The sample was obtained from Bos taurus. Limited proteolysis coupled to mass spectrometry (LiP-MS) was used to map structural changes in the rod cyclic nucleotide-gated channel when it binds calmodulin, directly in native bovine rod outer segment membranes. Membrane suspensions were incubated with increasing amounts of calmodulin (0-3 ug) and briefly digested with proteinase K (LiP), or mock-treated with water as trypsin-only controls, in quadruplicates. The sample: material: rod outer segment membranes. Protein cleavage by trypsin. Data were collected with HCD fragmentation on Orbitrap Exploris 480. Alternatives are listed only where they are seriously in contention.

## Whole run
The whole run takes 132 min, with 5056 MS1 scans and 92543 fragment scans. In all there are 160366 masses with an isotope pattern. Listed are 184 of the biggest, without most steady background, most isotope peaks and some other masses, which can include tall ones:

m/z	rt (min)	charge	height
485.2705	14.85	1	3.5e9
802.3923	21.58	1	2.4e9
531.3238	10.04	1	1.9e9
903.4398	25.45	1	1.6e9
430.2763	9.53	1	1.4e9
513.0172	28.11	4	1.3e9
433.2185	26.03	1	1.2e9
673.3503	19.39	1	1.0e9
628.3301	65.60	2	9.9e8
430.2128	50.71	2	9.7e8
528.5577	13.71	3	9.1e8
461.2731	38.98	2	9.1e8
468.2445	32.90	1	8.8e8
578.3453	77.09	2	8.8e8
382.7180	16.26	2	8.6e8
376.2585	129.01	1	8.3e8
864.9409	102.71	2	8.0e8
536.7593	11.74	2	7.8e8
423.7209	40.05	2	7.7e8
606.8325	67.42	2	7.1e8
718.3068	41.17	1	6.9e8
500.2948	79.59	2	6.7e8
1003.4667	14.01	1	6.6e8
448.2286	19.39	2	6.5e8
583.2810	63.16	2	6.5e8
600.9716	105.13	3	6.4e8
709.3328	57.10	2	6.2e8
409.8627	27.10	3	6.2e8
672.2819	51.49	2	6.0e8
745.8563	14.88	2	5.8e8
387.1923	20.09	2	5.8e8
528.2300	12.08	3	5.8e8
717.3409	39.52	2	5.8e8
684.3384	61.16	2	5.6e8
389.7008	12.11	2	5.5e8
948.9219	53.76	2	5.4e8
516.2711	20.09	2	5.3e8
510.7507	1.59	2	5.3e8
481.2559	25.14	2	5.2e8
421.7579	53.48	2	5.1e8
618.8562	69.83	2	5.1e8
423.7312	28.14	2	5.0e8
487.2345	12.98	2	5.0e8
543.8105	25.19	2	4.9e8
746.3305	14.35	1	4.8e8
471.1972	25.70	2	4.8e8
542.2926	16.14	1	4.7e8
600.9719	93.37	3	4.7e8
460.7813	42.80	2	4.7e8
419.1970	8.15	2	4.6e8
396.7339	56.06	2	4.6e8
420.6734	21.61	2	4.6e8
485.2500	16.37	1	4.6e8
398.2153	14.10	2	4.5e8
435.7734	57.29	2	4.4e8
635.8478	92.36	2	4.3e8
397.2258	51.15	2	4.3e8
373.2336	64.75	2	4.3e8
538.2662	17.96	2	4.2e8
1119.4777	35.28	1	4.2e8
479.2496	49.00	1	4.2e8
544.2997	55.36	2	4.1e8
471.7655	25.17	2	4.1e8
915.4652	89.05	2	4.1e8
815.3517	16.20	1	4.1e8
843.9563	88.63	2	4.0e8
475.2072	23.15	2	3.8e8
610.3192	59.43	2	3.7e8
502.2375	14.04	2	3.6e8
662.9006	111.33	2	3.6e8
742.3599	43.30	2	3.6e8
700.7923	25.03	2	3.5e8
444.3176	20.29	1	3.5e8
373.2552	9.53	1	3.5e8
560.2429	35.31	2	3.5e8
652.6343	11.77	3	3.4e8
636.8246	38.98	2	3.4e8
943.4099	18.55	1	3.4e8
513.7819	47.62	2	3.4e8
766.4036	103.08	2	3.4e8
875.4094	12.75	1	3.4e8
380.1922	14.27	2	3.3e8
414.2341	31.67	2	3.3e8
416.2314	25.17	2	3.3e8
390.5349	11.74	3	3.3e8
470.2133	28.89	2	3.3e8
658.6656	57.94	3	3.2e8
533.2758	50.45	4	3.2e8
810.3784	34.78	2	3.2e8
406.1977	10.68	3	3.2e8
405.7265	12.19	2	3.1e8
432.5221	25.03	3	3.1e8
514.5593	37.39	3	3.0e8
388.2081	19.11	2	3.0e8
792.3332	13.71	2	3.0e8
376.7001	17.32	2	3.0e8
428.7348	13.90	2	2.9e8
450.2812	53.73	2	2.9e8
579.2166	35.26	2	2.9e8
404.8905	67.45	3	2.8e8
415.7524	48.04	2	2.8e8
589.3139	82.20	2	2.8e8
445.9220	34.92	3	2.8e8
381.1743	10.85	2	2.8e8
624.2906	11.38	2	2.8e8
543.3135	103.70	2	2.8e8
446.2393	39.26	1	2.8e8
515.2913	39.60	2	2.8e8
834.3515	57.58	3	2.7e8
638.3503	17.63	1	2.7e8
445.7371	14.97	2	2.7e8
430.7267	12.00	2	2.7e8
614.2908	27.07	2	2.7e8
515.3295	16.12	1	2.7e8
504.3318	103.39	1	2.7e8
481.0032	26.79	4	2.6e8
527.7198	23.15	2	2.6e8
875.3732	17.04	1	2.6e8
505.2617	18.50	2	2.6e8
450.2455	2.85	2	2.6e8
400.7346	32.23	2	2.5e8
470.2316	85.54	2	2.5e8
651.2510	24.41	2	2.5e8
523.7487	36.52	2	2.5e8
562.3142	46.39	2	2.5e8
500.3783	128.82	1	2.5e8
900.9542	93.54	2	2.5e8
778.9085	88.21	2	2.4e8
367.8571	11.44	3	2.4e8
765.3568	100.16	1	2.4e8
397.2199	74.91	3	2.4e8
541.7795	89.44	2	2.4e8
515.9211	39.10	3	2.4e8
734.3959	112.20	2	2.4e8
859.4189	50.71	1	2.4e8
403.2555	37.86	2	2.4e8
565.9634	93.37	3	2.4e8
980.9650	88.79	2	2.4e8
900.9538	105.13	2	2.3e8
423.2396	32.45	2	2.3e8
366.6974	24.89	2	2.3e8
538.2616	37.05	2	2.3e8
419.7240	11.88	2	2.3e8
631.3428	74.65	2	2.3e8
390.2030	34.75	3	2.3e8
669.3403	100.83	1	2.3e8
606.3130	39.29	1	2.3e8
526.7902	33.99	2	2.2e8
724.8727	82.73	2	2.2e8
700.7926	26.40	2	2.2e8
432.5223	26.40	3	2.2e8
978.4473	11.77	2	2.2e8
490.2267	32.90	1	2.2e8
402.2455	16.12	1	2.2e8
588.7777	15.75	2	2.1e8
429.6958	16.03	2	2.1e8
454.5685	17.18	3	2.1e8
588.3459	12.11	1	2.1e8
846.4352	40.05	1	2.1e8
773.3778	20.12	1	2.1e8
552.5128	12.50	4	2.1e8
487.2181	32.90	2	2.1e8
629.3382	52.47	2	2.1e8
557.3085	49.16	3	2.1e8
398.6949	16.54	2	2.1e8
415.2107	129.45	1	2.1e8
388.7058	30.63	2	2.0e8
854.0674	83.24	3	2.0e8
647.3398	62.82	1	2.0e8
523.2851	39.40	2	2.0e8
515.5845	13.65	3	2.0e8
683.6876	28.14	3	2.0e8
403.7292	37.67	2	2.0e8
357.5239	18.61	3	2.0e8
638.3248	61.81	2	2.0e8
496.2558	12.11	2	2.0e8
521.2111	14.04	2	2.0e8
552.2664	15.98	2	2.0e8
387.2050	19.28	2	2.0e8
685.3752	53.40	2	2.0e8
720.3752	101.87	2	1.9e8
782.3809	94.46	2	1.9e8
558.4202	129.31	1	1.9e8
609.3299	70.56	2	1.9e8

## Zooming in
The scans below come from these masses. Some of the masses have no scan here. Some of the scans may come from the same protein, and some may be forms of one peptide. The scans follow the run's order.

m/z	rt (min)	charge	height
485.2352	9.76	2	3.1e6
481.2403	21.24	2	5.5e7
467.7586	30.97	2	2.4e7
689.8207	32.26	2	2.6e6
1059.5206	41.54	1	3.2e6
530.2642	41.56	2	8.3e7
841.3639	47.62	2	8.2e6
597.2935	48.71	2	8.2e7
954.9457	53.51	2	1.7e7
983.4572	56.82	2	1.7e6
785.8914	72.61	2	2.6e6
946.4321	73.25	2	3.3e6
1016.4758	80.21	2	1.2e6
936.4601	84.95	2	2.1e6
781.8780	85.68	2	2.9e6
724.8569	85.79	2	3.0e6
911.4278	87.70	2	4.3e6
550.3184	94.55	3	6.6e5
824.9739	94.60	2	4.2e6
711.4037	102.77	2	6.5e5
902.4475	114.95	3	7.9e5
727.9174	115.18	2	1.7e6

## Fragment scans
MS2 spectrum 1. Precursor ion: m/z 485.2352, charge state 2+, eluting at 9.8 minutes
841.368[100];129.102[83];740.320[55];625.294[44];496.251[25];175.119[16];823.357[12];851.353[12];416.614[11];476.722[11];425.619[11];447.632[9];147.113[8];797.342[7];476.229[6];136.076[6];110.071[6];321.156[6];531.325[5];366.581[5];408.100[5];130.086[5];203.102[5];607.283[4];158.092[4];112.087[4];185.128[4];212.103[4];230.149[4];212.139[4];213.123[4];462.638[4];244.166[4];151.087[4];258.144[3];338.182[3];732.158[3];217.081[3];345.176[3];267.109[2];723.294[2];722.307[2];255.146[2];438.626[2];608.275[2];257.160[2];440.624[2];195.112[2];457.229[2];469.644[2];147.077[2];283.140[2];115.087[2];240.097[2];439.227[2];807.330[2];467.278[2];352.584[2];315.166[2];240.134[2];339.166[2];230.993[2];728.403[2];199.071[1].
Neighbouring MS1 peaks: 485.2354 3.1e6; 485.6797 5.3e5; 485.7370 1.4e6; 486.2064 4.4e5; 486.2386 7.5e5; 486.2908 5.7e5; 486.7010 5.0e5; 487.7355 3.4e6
Peak assignments:
y7: 841.368
y6: 740.320
y5: 625.294
y4: 496.251
y1: 175.119
y7-H2O: 823.357
precursor-NH3++: 476.722
precursor-H2O++: 476.229
immonium Y: 136.076
y2-NH3: 321.156
y5-H2O: 607.283
y1-NH3: 158.092
immonium R-NH3: 112.087
b2: 230.149
b2-H2O: 212.139
b2-NH3: 213.123
y2: 338.182
internal TD: 217.081
b3: 345.176
y6-NH3: 723.294
y6-H2O: 722.307
y3: 439.227
internal TD-H2O: 199.071
Potential peptides:
#1 KTDEGTYR (0.99)

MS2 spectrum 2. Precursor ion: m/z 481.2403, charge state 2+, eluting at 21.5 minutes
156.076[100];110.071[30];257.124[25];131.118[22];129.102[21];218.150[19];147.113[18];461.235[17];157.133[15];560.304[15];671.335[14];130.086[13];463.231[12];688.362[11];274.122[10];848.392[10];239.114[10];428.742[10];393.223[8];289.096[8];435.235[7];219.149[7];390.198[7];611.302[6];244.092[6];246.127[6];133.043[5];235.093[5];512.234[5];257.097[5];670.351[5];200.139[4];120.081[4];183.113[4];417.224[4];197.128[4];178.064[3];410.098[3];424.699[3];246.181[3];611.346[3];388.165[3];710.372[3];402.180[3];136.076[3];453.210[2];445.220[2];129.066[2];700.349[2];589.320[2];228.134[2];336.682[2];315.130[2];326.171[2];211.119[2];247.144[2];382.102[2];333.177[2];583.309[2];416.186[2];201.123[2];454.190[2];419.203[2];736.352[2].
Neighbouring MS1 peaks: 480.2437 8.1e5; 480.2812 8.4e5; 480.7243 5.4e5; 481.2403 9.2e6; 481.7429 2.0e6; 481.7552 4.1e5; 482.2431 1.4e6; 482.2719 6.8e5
Peak assignments:
y1-H2O: 129.102
y2: 218.150
y1: 147.113
y5: 461.235
y6: 560.304
y7-NH3: 671.335
y1-NH3: 130.086
y7: 688.362
b2: 274.122
y8: 848.392
y4: 390.198
b6-H2O: 611.302
internal AGD: 244.092
a2: 246.127
immonium C(cam): 133.043
y7-H2O: 670.351
y2-H2O: 200.139
y8++: 424.699
internal C[Carbamidomethyl]QV: 388.165
b3: 402.180
internal VAG: 228.134
internal AGDA: 315.130
y3: 333.177
y8-NH3++: 416.186
y2-NH3: 201.123
Potential peptides:
#1 LC[Carbamidomethyl]QVAGDAK (0.99)

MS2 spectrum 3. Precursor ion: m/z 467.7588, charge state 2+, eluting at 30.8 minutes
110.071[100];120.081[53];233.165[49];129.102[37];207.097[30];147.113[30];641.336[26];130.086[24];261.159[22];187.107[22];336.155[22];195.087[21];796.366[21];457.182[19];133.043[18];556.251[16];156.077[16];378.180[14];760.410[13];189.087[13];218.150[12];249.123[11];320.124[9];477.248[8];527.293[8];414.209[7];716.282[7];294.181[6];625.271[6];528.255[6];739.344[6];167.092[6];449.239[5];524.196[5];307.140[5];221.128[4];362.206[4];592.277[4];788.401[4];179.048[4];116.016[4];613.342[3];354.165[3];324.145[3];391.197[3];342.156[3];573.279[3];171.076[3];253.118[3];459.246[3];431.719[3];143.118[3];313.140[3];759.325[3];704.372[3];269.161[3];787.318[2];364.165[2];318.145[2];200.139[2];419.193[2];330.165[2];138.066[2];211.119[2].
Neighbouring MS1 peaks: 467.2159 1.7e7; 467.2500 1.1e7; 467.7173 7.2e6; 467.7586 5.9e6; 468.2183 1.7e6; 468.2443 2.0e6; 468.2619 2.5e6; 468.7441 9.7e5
Peak assignments:
immonium F: 120.081
y1-H2O: 129.102
y1: 147.113
b6: 641.336
y1-NH3: 130.086
y4++: 261.159
a7: 760.410
b5: 527.293
b4: 414.209
y2: 294.181
b7: 788.401
a6: 613.342
y3-NH3: 391.197
precursor-NH3++: 459.246
b2-NH3: 211.119
Potential peptides:
#1 ARGEINFK (0.90)

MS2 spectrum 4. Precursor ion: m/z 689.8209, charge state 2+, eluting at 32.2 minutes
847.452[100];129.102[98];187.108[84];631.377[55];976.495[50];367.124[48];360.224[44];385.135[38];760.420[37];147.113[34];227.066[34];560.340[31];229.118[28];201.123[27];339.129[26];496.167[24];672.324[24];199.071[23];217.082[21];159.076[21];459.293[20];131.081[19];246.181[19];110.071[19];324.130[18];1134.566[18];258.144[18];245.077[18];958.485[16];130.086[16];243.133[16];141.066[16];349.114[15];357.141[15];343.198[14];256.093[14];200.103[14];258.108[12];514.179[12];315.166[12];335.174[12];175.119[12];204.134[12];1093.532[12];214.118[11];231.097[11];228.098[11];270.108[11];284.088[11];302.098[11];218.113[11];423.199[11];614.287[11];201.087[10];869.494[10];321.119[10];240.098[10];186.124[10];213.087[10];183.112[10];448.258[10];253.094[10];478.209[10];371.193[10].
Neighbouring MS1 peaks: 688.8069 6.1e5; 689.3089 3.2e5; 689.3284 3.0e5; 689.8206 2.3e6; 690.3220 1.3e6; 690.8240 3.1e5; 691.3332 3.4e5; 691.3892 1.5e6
Peak assignments:
y8: 847.452
y1-H2O: 129.102
y6: 631.377
y9: 976.495
y3: 360.224
b4-H2O: 385.135
y7: 760.420
y1: 147.113
b2-H2O: 227.066
y5: 560.340
internal TV: 201.123
a2: 217.082
internal GT: 159.076
y4: 459.293
internal GT-CO: 131.081
y2: 246.181
y11: 1134.566
b2: 245.077
y9-H2O: 958.485
y1-NH3: 130.086
internal GT-H2O: 141.066
y3-NH3: 343.198
b5-H2O: 514.179
internal TVN: 315.166
internal VN: 214.118
internal TE: 231.097
b3-H2O: 284.088
b3: 302.098
internal EA: 201.087
internal VN-CO: 186.124
internal TE-H2O: 213.087
internal TV-H2O: 183.112
Potential peptides:
#1 EDGTESEATVNVK (0.99)

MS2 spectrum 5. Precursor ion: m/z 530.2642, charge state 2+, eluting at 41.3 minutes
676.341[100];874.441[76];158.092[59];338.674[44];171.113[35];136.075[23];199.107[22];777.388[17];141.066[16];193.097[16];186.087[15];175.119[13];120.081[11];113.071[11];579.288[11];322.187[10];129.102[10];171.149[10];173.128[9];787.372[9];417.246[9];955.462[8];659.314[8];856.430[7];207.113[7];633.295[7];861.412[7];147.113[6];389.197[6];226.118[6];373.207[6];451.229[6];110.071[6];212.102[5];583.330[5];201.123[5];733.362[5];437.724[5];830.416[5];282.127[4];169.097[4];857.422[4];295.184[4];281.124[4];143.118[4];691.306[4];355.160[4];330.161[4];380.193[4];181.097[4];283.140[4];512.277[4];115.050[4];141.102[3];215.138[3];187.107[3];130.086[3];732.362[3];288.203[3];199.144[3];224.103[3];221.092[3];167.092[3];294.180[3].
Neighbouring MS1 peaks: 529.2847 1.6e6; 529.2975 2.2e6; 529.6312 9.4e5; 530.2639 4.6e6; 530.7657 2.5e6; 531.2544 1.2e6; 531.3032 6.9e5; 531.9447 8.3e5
Peak assignments:
y5: 676.341
y7: 874.441
a2: 158.092
y5++: 338.674
internal PT-CO: 171.113
internal PT: 199.107
y6: 777.388
b2: 186.087
y1: 175.119
immonium F: 120.081
y4: 579.288
y2: 322.187
y5-NH3: 659.314
y7-H2O: 856.430
y6++: 389.197
internal PQ: 226.118
y3: 451.229
y7++: 437.724
internal AP: 169.097
internal PQE: 355.160
y5-NH3++: 330.161
y6-H2O++: 380.193
internal PT-H2O: 181.097
b3: 283.140
internal AP-CO: 141.102
Potential peptides:
#1 NAPTPQEFR (0.99)

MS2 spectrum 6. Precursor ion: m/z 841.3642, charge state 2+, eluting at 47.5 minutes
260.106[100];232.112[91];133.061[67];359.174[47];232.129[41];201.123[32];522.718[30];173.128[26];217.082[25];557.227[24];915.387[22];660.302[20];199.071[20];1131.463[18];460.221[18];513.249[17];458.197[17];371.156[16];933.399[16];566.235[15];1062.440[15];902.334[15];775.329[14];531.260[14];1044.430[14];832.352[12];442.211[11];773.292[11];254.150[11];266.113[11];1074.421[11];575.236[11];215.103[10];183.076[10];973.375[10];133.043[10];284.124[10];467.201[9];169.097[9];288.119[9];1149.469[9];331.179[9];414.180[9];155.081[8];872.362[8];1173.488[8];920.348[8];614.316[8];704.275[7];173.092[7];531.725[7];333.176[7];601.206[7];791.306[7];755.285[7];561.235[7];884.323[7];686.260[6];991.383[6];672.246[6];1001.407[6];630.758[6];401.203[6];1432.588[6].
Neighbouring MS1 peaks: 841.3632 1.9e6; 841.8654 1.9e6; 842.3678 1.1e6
Peak assignments:
b2: 260.106
a2: 232.112
y1: 133.061
b3: 359.174
y2: 232.129
internal VT: 201.123
internal VT-CO: 173.128
internal ES: 217.082
b9-H2O: 915.387
b6: 660.302
internal ES-H2O: 199.071
b11-H2O: 1131.463
b4: 460.221
b5-H2O: 513.249
b9: 933.399
b10: 1062.440
b7: 775.329
b5: 531.260
b10-H2O: 1044.430
b8: 832.352
b4-H2O: 442.211
y2-NH3: 215.103
a1: 133.043
internal GTE: 288.119
b11: 1149.469
a3: 331.179
internal TA-H2O: 155.081
internal TA: 173.092
y3: 333.176
internal VTAE: 401.203
b14-H2O: 1432.588
Potential peptides:
#1 C[Carbamidomethyl]VVTAEDGTESEATVN (0.99)

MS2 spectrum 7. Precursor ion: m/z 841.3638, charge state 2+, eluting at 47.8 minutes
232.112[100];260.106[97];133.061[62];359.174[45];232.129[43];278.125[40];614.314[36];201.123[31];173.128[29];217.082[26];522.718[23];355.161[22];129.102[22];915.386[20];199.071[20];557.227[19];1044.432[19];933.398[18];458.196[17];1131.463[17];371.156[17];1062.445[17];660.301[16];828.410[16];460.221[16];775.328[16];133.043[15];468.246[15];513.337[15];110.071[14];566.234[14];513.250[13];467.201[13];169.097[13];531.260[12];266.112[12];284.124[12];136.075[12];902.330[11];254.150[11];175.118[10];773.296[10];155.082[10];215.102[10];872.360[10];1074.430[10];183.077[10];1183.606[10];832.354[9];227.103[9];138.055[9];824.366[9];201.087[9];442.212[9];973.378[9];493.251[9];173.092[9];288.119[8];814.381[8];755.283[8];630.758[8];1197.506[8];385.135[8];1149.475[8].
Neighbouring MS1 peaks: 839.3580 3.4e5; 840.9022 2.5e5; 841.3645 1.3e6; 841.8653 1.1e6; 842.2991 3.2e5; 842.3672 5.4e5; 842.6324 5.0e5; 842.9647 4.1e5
Same precursor as scan 6 and at about the same time. The peaks in common include that scan's b6, b7, b8, b9, b10, b11, y1 and y2.
Peak assignments:
a2: 232.112
b2: 260.106
y1: 133.061
b3: 359.174
y2: 232.129
internal VT: 201.123
internal VT-CO: 173.128
internal ES: 217.082
b9-H2O: 915.386
internal ES-H2O: 199.071
b10-H2O: 1044.432
b9: 933.398
b11-H2O: 1131.463
b10: 1062.445
b6: 660.301
b4: 460.221
b7: 775.328
a1: 133.043
b5-H2O: 513.250
b5: 531.260
internal TA-H2O: 155.082
y2-NH3: 215.102
internal AE-H2O: 183.077
b8: 832.354
internal AE: 201.087
b4-H2O: 442.212
internal TA: 173.092
internal GTE: 288.119
b11: 1149.475
Potential peptides:
#1 C[Carbamidomethyl]VVTAEDGTESEATVN (0.99)

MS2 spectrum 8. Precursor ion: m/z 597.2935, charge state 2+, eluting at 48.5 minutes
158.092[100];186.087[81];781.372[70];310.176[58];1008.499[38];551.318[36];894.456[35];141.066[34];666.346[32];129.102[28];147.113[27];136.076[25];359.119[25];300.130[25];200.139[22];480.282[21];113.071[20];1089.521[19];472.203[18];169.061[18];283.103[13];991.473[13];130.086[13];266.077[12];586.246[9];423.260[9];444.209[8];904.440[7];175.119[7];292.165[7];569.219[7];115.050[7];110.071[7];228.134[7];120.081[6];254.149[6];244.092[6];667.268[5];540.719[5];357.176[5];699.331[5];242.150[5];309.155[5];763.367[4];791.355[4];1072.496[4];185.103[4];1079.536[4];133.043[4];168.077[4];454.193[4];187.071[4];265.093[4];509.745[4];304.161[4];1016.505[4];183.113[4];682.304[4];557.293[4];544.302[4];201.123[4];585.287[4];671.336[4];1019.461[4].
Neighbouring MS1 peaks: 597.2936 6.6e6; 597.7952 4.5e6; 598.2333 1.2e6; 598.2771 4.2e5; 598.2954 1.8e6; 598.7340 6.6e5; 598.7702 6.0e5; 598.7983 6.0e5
Peak assignments:
a2: 158.092
b2: 186.087
y7: 781.372
y2: 310.176
y9: 1008.499
y5: 551.318
y8: 894.456
y6: 666.346
y1-H2O: 129.102
y1: 147.113
immonium Y: 136.076
internal DDAG: 359.119
b3: 300.130
internal NI-CO: 200.139
y4: 480.282
b2-NH3: 169.061
b3-NH3: 283.103
y9-NH3: 991.473
y1-NH3: 130.086
y3: 423.260
y2-H2O: 292.165
internal NI: 228.134
internal DAG: 244.092
internal DAGI: 357.176
internal AGI: 242.150
y7-H2O: 763.367
y10: 1079.536
b2-H2O: 168.077
internal DA: 187.071
Potential peptides:
#1 NANIDDAGIYK (0.99)

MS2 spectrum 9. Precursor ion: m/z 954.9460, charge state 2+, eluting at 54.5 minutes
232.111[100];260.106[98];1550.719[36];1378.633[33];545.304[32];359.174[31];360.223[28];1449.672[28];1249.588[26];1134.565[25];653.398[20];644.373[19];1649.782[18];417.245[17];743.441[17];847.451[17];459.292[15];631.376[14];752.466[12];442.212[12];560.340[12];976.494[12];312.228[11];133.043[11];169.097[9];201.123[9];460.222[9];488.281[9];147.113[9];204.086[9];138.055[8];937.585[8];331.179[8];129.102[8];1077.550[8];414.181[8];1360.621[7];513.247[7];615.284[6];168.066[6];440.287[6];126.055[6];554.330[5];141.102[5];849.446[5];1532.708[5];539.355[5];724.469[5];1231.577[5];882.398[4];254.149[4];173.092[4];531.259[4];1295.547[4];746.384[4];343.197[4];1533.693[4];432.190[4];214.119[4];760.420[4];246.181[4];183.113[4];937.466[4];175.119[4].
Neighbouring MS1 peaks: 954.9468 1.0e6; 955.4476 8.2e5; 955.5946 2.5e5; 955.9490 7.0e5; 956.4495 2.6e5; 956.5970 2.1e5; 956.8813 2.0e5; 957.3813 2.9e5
Compared with scan 6, the neutral mass is about 227.16 Da heavier. The peaks in common include that scan's b2, b3, b4 and b5. Moved by the same mass: that scan's y1 to 360.223 (y3 here), y2 to 459.292 (y4 here), y3 to 560.340 (y5 here).
Peak assignments:
a2: 232.111
b2: 260.106
y15: 1550.719
y13: 1378.633
b3: 359.174
y3: 360.223
y14: 1449.672
y12: 1249.588
y11: 1134.565
y16: 1649.782
y8: 847.451
y4: 459.292
y6: 631.376
b4-H2O: 442.212
y5: 560.340
y9: 976.494
a1: 133.043
internal VT: 201.123
b4: 460.222
y1: 147.113
a3: 331.179
y1-H2O: 129.102
y10: 1077.550
y13-H2O: 1360.621
b5-H2O: 513.247
y15-H2O: 1532.708
y12-H2O: 1231.577
internal TA: 173.092
b5: 531.259
y3-NH3: 343.197
y15-NH3: 1533.693
internal VN: 214.119
y7: 760.420
y2: 246.181
internal VT-H2O: 183.113
Potential peptides:
#1 C[Carbamidomethyl]VVTAEDGTESEATVNVK (0.99)

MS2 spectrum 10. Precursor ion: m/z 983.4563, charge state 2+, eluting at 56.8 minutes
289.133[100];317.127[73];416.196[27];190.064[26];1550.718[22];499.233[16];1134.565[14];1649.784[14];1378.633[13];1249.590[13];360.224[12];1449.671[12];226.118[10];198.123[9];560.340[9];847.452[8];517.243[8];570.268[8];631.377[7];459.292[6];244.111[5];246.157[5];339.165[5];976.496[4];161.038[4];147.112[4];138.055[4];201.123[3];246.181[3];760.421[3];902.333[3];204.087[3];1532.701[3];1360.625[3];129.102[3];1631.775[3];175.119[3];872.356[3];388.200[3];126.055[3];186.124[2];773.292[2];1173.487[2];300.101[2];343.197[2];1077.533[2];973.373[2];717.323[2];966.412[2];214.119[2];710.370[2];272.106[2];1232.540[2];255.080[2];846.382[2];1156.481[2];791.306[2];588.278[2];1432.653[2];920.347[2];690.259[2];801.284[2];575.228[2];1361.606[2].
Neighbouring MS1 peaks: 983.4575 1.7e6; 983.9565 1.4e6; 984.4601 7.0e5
Relative to scan 9, the neutral mass is about 57.02 Da heavier. The peaks in common include that scan's y9, y10, y11, y12, y13, y14, y15 and y16. Moved by the same mass: scan 9's b2 to 317.127, b3 to 416.196, b4 to 517.243, b5 to 588.278.
Peak assignments:
a2: 289.133
b2: 317.127
b3: 416.196
a1: 190.064
y15: 1550.718
b4-H2O: 499.233
y11: 1134.565
y16: 1649.784
y13: 1378.633
y12: 1249.590
y3: 360.224
y14: 1449.671
y5: 560.340
y8: 847.452
b4: 517.243
b5-H2O: 570.268
y6: 631.377
y4: 459.292
y9: 976.496
y1: 147.112
internal VT: 201.123
y2: 246.181
y7: 760.421
y15-H2O: 1532.701
y13-H2O: 1360.625
y1-H2O: 129.102
y16-H2O: 1631.775
a3: 388.200
internal VN-CO: 186.124
y3-NH3: 343.197
y10: 1077.533
b6: 717.323
internal VN: 214.119
b5: 588.278
y14-NH3: 1432.653
y13-NH3: 1361.606
Potential peptides:
#1 [Carbamidomethyl]-C[Carbamidomethyl]VVTAEDGTESEATVNVK (0.55)

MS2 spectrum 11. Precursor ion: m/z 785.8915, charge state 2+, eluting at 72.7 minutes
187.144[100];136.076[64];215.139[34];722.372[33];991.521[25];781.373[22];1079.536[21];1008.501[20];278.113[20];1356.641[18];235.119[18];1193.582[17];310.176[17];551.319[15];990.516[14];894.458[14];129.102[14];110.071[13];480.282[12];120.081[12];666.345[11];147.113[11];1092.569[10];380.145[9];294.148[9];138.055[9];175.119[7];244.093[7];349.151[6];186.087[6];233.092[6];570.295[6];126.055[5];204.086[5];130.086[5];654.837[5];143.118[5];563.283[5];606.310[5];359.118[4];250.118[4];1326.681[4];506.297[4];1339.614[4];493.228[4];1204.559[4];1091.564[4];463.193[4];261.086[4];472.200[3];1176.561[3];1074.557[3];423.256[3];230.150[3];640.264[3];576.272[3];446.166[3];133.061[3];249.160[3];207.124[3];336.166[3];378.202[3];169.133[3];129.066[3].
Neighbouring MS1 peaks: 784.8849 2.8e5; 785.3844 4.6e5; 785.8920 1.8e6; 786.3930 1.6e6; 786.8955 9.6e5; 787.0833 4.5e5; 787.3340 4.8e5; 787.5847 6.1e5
Relative to scan 8, this peptide measures about 377.20 Da heavier. Shared peaks include scan 8's y3, y4, y5, y6, y7, y8, y9 and y10. Shifted by that mass: that scan's b2 to 563.283 (b5 here).
Peak assignments:
a2: 187.144
immonium Y: 136.076
b2: 215.139
y7: 781.373
y10: 1079.536
y9: 1008.501
internal YN: 278.113
y12: 1356.641
y11: 1193.582
y2: 310.176
y5: 551.319
y8: 894.458
y1-H2O: 129.102
y4: 480.282
y6: 666.345
y1: 147.113
internal DAG: 244.093
internal YNA: 349.151
internal NA: 186.087
y1-NH3: 130.086
b5: 563.283
internal DDAG: 359.118
internal YN-CO: 250.118
y12-NH3: 1339.614
internal YNAN: 463.193
y11-NH3: 1176.561
y3: 423.256
b3: 378.202
internal AG: 129.066
Potential peptides:
#1 TIYNANIDDAGIYK (0.99)

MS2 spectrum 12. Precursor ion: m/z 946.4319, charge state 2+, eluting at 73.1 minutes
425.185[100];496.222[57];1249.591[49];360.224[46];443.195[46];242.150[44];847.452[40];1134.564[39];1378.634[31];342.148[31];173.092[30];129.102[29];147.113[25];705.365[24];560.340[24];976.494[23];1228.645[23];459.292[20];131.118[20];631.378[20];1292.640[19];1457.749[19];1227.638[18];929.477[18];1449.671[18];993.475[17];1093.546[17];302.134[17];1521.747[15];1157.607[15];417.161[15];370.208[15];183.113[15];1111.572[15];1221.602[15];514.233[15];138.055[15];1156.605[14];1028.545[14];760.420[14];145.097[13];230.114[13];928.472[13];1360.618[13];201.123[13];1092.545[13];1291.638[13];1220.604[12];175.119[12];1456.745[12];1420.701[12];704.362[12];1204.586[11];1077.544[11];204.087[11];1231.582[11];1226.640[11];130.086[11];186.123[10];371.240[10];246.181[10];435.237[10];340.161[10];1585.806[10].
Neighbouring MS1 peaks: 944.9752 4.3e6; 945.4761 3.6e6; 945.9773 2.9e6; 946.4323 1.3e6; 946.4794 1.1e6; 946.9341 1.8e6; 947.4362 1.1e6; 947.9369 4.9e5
Compared with scan 9, the neutral mass is about 17.03 Da lighter. Recurring here: that scan's y7, y8, y9, y10, y11, y12, y13 and y14. Shifted by that mass: scan 9's b3 to 342.148, b4 to 443.195, b5 to 514.233.
Peak assignments:
b4-H2O: 425.185
b5-H2O: 496.222
y12: 1249.591
y3: 360.224
b4: 443.195
y8: 847.452
y11: 1134.564
y13: 1378.634
b3: 342.148
internal TA: 173.092
y1-H2O: 129.102
y1: 147.113
y5: 560.340
y9: 976.494
y4: 459.292
y6: 631.378
y14: 1449.671
internal TAE: 302.134
internal TAED: 417.161
internal VT-H2O: 183.113
b5: 514.233
y7: 760.420
internal TA-CO: 145.097
y13-H2O: 1360.618
internal VT: 201.123
y10: 1077.544
y12-H2O: 1231.582
y1-NH3: 130.086
y2: 246.181
Potential peptides:
#1 C[Pyro-carbamidomethyl]VVTAEDGTESEATVNVK (0.70)

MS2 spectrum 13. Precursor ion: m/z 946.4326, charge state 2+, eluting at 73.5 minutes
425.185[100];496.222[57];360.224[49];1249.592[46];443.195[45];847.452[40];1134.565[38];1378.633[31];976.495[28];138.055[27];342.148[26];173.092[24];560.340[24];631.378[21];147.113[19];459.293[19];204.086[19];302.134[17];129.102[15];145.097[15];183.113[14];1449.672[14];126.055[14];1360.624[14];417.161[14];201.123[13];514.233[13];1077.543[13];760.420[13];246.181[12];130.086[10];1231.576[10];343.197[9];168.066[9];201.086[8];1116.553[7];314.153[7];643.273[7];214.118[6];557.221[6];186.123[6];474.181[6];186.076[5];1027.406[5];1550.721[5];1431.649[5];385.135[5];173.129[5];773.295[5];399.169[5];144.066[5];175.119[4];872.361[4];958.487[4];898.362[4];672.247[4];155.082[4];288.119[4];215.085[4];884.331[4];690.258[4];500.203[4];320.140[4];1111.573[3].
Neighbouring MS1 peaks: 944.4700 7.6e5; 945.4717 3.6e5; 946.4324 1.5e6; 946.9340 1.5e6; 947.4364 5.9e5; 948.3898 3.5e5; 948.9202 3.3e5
Compared with scan 9, this peptide measures about 17.03 Da lighter. The peaks in common include scan 9's y8, y9, y10, y11, y12, y13, y14 and y15. Shifted by that mass: that scan's b3 to 342.148, b4 to 443.195, b5 to 514.233.
Peak assignments:
b4-H2O: 425.185
b5-H2O: 496.222
y3: 360.224
y12: 1249.592
b4: 443.195
y8: 847.452
y11: 1134.565
y13: 1378.633
y9: 976.495
b3: 342.148
internal TA: 173.092
y5: 560.340
y6: 631.378
y1: 147.113
y4: 459.293
internal TAE: 302.134
y1-H2O: 129.102
internal TA-CO: 145.097
internal VT-H2O: 183.113
y14: 1449.672
y13-H2O: 1360.624
internal TAED: 417.161
internal VT: 201.123
b5: 514.233
y10: 1077.543
y7: 760.420
y2: 246.181
y1-NH3: 130.086
y12-H2O: 1231.576
y3-NH3: 343.197
internal AE: 201.086
y11-H2O: 1116.553
a3: 314.153
b6: 643.273
internal VN: 214.118
internal VN-CO: 186.123
b10-H2O: 1027.406
y15: 1550.721
y14-H2O: 1431.649
internal VT-CO: 173.129
y9-H2O: 958.487
b9-H2O: 898.362
internal TA-H2O: 155.082
internal GTE: 288.119
a2: 215.085
Potential peptides:
#1 C[Pyro-carbamidomethyl]VVTAEDGTESEATVNVK (0.70)

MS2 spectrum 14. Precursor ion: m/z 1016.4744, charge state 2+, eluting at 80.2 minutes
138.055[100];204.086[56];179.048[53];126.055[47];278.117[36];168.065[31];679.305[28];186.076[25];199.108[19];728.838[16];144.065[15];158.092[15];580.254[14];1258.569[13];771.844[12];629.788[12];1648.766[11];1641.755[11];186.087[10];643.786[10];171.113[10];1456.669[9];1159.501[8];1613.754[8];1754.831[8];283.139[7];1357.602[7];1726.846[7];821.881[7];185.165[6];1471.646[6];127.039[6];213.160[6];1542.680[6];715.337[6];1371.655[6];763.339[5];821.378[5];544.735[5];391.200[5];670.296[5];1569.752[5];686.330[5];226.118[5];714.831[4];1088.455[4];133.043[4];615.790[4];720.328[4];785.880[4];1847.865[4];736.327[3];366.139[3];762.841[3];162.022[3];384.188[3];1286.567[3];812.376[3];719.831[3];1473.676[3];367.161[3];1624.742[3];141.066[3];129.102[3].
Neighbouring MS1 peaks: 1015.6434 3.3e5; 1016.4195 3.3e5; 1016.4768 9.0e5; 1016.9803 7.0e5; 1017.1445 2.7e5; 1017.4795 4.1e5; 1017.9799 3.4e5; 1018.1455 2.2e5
Against scan 5, the neutral mass is about 972.42 Da heavier. Recurring here: scan 5's b2 and b3. Shifted by that mass: that scan's y5 to 1648.766 (y14 here).
Peak assignments:
y1: 179.048
y2: 278.117
a2: 158.092
b14++: 771.844
y14: 1648.766
b15: 1641.755
b2: 186.087
a15: 1613.754
b16: 1754.831
b3: 283.139
a16: 1726.846
b15++ 13C: 821.881
b13: 1471.646
b14: 1542.680
b14-H2O++ 13C: 763.339
b15++: 821.378
y3: 391.200
b12-NH3++: 670.296
immonium C(cam): 133.043
b7-H2O: 720.328
b13++: 736.327
b14-H2O++: 762.841
b4: 384.188
b15-H2O++: 812.376
b4-NH3: 367.161
Potential peptides:
#1 NAPTPQEFREGEDAVIVC[Carbamidomethyl] (0.90)

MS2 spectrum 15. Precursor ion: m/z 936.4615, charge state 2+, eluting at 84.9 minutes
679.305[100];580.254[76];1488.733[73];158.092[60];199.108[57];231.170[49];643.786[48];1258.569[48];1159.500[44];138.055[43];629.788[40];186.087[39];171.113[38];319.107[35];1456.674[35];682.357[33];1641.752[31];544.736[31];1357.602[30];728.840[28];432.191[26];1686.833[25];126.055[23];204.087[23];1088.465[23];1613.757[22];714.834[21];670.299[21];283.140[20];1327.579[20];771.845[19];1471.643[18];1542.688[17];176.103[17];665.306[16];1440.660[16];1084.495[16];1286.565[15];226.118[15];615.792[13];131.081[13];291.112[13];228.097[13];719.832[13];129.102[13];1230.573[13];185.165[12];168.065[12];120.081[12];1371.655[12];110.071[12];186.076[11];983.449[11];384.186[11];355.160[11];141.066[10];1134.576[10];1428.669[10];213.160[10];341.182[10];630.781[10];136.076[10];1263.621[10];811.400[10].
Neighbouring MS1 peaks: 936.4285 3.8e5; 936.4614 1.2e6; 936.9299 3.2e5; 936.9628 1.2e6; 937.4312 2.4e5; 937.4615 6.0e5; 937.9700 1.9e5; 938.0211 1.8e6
Against scan 14, the neutral mass is about 160.03 Da lighter. Shared peaks include that scan's b2, b3, b4, b13, b14, b14++ and b15. Moved by the same mass: that scan's y3 to 231.170 (y2 here), y14 to 1488.733 (y13 here).
Peak assignments:
y13: 1488.733
a2: 158.092
y2: 231.170
b2: 186.087
b15: 1641.752
y15: 1686.833
a15: 1613.757
b12-NH3++: 670.299
b3: 283.140
b14++: 771.845
b13: 1471.643
b14: 1542.688
immonium F: 120.081
b4: 384.186
internal PQE: 355.160
y10: 1134.576
y2-H2O: 213.160
y11: 1263.621
Potential peptides:
#1 NAPTPQEFREGEDAVIV (0.99)

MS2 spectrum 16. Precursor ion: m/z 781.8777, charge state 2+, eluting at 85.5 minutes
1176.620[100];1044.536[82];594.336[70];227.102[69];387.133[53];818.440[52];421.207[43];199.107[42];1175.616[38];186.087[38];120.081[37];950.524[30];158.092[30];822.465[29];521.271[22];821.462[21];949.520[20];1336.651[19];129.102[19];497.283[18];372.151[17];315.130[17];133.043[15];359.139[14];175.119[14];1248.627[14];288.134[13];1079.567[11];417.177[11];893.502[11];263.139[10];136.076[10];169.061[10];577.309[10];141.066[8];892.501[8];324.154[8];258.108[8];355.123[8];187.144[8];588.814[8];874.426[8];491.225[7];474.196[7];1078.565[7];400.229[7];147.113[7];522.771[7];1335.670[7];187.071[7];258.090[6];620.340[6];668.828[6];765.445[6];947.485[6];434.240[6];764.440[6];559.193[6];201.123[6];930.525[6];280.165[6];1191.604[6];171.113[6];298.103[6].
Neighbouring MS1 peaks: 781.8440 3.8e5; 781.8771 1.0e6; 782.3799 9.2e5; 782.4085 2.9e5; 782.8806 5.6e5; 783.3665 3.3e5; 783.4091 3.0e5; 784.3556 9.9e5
Peak assignments:
y9: 1044.536
y7: 818.440
b2: 186.087
immonium F: 120.081
a2: 158.092
y4: 521.271
y1-H2O: 129.102
b4: 372.151
b3: 315.130
y11: 1248.627
b2-NH3: 169.061
internal PEP: 324.154
internal AEG: 258.108
b4-NH3: 355.123
y1: 147.113
y9++: 522.771
y5: 620.340
y8: 947.485
y3: 434.240
y10: 1191.604
b3-NH3: 298.103
Potential peptides:
#1 NAEGFPEPTVSWTK (0.99)

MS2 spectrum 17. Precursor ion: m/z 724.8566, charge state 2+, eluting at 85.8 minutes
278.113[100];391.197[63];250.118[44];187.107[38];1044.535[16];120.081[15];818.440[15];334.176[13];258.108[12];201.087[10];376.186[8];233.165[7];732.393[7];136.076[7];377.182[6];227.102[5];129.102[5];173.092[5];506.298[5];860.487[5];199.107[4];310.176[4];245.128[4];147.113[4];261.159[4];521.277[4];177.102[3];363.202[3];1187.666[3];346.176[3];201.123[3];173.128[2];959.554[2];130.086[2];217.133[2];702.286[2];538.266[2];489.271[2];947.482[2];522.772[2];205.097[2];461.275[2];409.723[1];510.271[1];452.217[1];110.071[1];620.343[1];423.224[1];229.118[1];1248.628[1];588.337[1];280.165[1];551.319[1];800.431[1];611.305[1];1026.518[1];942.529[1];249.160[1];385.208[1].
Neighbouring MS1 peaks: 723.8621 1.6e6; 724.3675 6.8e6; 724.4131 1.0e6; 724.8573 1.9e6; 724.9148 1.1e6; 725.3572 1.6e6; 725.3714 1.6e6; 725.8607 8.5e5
Compared with scan 16, the neutral mass is about 114.04 Da lighter. Shared peaks include scan 16's y1, y4, y5, y7, y8, y9, y9++ and y11. Moved by the same mass: that scan's b3 to 201.087 (b2 here), b4 to 258.108 (b3 here).
Peak assignments:
y9: 1044.535
immonium F: 120.081
y7: 818.440
b3: 258.108
b2: 201.087
y1-H2O: 129.102
a2: 173.092
y1: 147.113
y4: 521.277
y1-NH3: 130.086
y8: 947.482
y9++: 522.772
y7++: 409.723
y5: 620.343
y11: 1248.628
y7-H2O: 800.431
y9-H2O: 1026.518
Potential peptides:
#1 AEGFPEPTVSWTK (0.99)

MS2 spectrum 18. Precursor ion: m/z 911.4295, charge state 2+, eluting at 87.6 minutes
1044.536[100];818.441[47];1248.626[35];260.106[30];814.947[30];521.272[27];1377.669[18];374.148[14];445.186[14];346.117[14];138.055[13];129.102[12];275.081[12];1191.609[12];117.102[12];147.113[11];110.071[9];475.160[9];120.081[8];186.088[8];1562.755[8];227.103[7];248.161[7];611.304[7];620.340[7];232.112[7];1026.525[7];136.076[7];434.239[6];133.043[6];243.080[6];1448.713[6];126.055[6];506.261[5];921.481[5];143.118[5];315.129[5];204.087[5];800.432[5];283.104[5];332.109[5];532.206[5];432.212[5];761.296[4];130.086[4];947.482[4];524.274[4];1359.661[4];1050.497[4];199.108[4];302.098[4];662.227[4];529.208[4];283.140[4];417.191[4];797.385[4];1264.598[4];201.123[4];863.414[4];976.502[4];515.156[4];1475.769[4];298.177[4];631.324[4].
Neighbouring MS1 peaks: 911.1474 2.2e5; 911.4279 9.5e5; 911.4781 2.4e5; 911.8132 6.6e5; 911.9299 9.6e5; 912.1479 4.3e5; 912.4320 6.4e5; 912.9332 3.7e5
Compared with scan 16, this peptide measures about 259.10 Da heavier. Shared peaks include that scan's y3, y4, y5, y7, y8, y9, y10 and y11. Shifted by that mass: that scan's b2 to 445.186 (b4 here).
Peak assignments:
y9: 1044.536
y7: 818.441
y11: 1248.626
b2: 260.106
y4: 521.272
y12: 1377.669
b3: 374.148
b4: 445.186
internal C[Carbamidomethyl]NA: 346.117
y1-H2O: 129.102
internal C[Carbamidomethyl]N: 275.081
y10: 1191.609
y1: 147.113
internal C[Carbamidomethyl]NAE: 475.160
immonium F: 120.081
internal NA: 186.088
y14: 1562.755
internal PE: 227.103
y2: 248.161
internal PEPTVS: 611.304
y5: 620.340
a2: 232.112
y9-H2O: 1026.525
y3: 434.239
immonium C(cam): 133.043
y13: 1448.713
internal NAE: 315.129
y7-H2O: 800.432
b7-NH3: 761.296
y1-NH3: 130.086
y8: 947.482
internal PEPTV: 524.274
y12-H2O: 1359.661
internal PT: 199.108
a4: 417.191
internal TV: 201.123
internal PTV: 298.177
Potential peptides:
#1 VC[Carbamidomethyl]NAEGFPEPTVSWTK (0.99)

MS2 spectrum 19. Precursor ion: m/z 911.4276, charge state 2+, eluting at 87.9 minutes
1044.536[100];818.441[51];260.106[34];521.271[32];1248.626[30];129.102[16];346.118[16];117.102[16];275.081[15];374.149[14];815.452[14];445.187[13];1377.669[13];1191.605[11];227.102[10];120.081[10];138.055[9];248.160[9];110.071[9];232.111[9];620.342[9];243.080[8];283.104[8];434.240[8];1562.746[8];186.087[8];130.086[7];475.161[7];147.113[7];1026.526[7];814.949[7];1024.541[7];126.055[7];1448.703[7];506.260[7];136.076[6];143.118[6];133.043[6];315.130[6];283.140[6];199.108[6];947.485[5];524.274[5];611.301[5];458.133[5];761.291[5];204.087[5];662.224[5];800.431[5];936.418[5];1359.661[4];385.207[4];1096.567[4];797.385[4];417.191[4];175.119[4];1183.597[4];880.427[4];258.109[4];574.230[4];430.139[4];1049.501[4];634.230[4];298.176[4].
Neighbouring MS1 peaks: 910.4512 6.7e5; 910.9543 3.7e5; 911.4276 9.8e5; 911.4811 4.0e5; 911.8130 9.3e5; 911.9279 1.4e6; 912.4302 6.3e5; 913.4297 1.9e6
The same precursor as scan 18 and at about the same time. Recurring here: scan 18's y7, y8, y9, y10, y11, y12, y13 and y14.
Peak assignments:
y9: 1044.536
y7: 818.441
b2: 260.106
y4: 521.271
y11: 1248.626
y1-H2O: 129.102
internal C[Carbamidomethyl]NA: 346.118
internal C[Carbamidomethyl]N: 275.081
b3: 374.149
b4: 445.187
y12: 1377.669
y10: 1191.605
internal PE: 227.102
immonium F: 120.081
y2: 248.160
a2: 232.111
y5: 620.342
y3: 434.240
y14: 1562.746
internal NA: 186.087
y1-NH3: 130.086
internal C[Carbamidomethyl]NAE: 475.161
y1: 147.113
y9-H2O: 1026.526
y13: 1448.703
immonium C(cam): 133.043
internal NAE: 315.130
internal PT: 199.108
y8: 947.485
internal PEPTV: 524.274
internal PEPTVS: 611.301
b7-NH3: 761.291
y7-H2O: 800.431
y12-H2O: 1359.661
internal PTVS: 385.207
a4: 417.191
internal AEG: 258.109
b5: 574.230
internal PTV: 298.176
Potential peptides:
#1 VC[Carbamidomethyl]NAEGFPEPTVSWTK (0.99)

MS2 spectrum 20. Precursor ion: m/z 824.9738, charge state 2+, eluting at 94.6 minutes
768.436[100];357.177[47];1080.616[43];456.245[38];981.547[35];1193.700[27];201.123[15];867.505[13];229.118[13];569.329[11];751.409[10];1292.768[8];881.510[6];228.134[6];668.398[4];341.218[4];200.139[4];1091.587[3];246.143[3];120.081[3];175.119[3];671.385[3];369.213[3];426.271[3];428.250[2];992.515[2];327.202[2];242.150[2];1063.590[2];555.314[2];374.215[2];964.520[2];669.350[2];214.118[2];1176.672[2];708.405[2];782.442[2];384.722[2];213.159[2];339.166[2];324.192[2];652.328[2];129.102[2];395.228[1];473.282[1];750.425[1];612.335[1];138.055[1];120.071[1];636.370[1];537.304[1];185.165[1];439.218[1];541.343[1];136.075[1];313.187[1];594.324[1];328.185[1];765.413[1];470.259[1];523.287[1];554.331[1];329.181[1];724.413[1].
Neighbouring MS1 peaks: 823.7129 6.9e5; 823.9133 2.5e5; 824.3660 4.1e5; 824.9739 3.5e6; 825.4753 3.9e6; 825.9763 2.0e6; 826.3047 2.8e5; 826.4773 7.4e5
Peak assignments:
y7: 768.436
b3: 357.177
y10: 1080.616
b4: 456.245
y9: 981.547
y11: 1193.700
a2: 201.123
y8: 867.505
b2: 229.118
b5: 569.329
y7-NH3: 751.409
y12: 1292.768
b8: 881.510
internal QV: 228.134
b6: 668.398
internal IQV: 341.218
internal QV-CO: 200.139
y1: 175.119
y6: 671.385
internal VIVN: 426.271
a4: 428.250
internal IVN: 327.202
internal IQ: 242.150
y10-NH3: 1063.590
y3: 374.215
y9-NH3: 964.520
internal VN: 214.118
b11: 1176.672
b7: 782.442
y7++: 384.722
internal VI: 213.159
b3-H2O: 339.166
internal VPPT: 395.228
y4: 473.282
y7-H2O: 750.425
internal VI-CO: 185.165
b4-NH3: 439.218
internal VNV: 313.187
internal PPTVQA: 594.324
b7-NH3: 765.413
internal PPTVQ: 523.287
a3: 329.181
Potential peptides:
#1 DIQVIVNVPPTVQAR (0.99)

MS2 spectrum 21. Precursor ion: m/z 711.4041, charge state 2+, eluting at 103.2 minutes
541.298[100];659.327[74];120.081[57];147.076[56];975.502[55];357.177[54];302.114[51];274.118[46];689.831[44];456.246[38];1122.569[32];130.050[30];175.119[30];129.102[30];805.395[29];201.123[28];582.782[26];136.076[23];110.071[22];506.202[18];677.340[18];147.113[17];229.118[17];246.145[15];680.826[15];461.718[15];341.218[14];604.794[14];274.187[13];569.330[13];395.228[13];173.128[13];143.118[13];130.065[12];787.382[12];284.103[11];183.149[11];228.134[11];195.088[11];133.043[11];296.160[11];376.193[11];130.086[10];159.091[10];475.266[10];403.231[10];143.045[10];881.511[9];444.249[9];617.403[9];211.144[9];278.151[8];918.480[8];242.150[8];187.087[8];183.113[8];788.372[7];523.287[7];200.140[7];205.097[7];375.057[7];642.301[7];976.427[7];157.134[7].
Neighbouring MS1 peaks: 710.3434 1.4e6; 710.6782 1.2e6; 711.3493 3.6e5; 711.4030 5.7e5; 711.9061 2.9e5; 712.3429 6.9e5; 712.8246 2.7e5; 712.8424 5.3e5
Relative to scan 20, this peptide measures about 227.14 Da lighter. The peaks in common include that scan's b2, b3, b4, b5 and b8. Moved by the same mass: scan 20's y3 to 147.076 (y1 here), y4 to 246.145 (y2 here), y6 to 444.249 (y4 here), y7 to 541.298 (y5 here).
Peak assignments:
y5: 541.298
y1: 147.076
b3: 357.177
b4: 456.246
y1-NH3: 130.050
a2: 201.123
b2: 229.118
y2: 246.145
internal IQV: 341.218
b5: 569.330
internal VPPT: 395.228
y2-H2O: 228.134
internal PPT: 296.160
b8: 881.511
y4: 444.249
internal PPT-H2O: 278.151
y5-H2O: 523.287
Potential peptides:
#1 DIQVIVNVPPTVQ (0.99)

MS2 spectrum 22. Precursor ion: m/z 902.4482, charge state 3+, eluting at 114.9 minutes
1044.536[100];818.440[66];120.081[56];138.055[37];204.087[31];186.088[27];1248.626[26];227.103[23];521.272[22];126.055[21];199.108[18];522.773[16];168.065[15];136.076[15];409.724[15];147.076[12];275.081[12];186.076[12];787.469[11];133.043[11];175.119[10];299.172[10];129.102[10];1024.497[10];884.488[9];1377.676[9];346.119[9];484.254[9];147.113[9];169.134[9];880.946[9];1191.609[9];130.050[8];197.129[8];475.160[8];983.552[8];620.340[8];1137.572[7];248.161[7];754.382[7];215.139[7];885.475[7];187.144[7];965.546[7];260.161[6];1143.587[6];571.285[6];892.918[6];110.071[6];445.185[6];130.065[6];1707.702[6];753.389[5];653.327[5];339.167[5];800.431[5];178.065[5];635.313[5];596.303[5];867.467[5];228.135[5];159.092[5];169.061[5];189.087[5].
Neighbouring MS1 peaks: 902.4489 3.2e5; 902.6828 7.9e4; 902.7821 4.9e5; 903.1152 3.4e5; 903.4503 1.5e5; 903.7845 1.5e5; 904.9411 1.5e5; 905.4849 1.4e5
Relative to scan 18, this peptide measures about 883.48 Da heavier. Recurring here: scan 18's y2, y4, y5, y7, y9, y10, y11 and y12. Shifted by that mass: that scan's b2 to 1143.587 (b11 here).
Peak assignments:
y9: 1044.536
y7: 818.440
immonium F: 120.081
b2: 186.088
y11: 1248.626
internal PE: 227.103
y4: 521.272
internal PT: 199.108
y9++: 522.773
y7++: 409.724
internal C[Carbamidomethyl]N: 275.081
immonium C(cam): 133.043
b3: 299.172
y1-H2O: 129.102
b9: 884.488
y12: 1377.676
internal C[Carbamidomethyl]NA: 346.119
b5: 484.254
y1: 147.113
y10: 1191.609
internal TL-H2O: 197.129
internal C[Carbamidomethyl]NAE: 475.160
b10: 983.552
y5: 620.340
y2: 248.161
b8-NH3: 754.382
internal TL: 215.139
internal TL-CO: 187.144
b10-H2O: 965.546
b11: 1143.587
b6: 571.285
internal VC[Carbamidomethyl]NA: 445.185
b8-H2O: 753.389
b7-NH3: 653.327
b4-NH3: 339.167
y7-H2O: 800.431
y10++: 596.303
b9-NH3: 867.467
internal NL: 228.135
immonium W: 159.092
b2-NH3: 169.061
Potential peptides:
#1 ANLGQSVTLVC[Carbamidomethyl]NAEGFPEPTVSWTK (0.99)

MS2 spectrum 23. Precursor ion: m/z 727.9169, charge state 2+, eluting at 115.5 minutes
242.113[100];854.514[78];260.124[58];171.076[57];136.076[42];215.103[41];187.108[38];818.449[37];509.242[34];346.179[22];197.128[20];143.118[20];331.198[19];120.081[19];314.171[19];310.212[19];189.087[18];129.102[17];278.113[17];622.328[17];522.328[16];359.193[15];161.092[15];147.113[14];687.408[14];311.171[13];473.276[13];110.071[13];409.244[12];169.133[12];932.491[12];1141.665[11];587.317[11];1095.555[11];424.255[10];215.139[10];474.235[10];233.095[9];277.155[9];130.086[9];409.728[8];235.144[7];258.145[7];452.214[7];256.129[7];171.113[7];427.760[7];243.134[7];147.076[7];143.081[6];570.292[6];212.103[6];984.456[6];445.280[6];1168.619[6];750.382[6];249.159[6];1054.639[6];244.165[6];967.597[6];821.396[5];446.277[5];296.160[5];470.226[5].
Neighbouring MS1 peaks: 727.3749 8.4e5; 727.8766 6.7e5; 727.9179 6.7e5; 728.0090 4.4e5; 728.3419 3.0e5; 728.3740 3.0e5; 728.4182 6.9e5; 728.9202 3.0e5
Peak assignments:
y7: 854.514
b2: 215.103
a2: 187.108
b3: 314.171
y1-H2O: 129.102
internal PPTII: 522.328
y1: 147.113
internal LPPT: 409.244
y10: 1141.665
y1-NH3: 130.086
y7++: 427.760
y9: 1054.639
y8: 967.597
y3: 446.277
b3-H2O: 296.160
b5-H2O: 470.226
Potential peptides:
#1 DVVSSLPPTIIWK (0.99)

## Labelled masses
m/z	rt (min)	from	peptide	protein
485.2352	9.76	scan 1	KTDEGTYR	NCAM1
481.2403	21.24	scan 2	LC[Carbamidomethyl]QVAGDAK	NCAM1
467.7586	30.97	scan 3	ARGEINFK	NCAM1
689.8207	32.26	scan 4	EDGTESEATVNVK	NCAM1
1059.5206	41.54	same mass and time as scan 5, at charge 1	NAPTPQEFR	NCAM1
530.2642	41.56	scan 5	NAPTPQEFR	NCAM1
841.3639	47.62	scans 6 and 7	C[Carbamidomethyl]VVTAEDGTESEATVN	NCAM1
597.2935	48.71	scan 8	NANIDDAGIYK	NCAM1
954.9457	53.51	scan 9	C[Carbamidomethyl]VVTAEDGTESEATVNVK	NCAM1
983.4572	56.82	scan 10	[Carbamidomethyl]-C[Carbamidomethyl]VVTAEDGTESEATVNVK (uncertain)	NCAM1, if the peptide is right
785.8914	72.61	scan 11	TIYNANIDDAGIYK	NCAM1
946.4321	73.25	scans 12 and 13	C[Pyro-carbamidomethyl]VVTAEDGTESEATVNVK (uncertain)	NCAM1, if the peptide is right
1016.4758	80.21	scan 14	NAPTPQEFREGEDAVIVC[Carbamidomethyl]	NCAM1
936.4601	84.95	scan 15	NAPTPQEFREGEDAVIV	NCAM1
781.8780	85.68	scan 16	NAEGFPEPTVSWTK	NCAM1
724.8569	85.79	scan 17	AEGFPEPTVSWTK	NCAM1
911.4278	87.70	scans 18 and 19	VC[Carbamidomethyl]NAEGFPEPTVSWTK	NCAM1
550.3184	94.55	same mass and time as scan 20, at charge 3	DIQVIVNVPPTVQAR	NCAM1
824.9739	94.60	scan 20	DIQVIVNVPPTVQAR	NCAM1
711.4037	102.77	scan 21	DIQVIVNVPPTVQ	NCAM1
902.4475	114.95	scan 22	ANLGQSVTLVC[Carbamidomethyl]NAEGFPEPTVSWTK	NCAM1
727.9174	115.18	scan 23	DVVSSLPPTIIWK	NCAM1

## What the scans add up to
- Scans 1, 2, 3, 4, 5, 6, 7, 8, 9, 11, 14, 15, 16, 17, 18, 19, 20, 21, 22 and 23: 18 peptides of Neural cell adhesion molecule 1 (NCAM1, P31836). These scans cover residues 40-48, 82-113, 122-152, 181-188, 195-217 and 225-249 of its 853 residues. Scans 10, 12 and 13 may belong here too.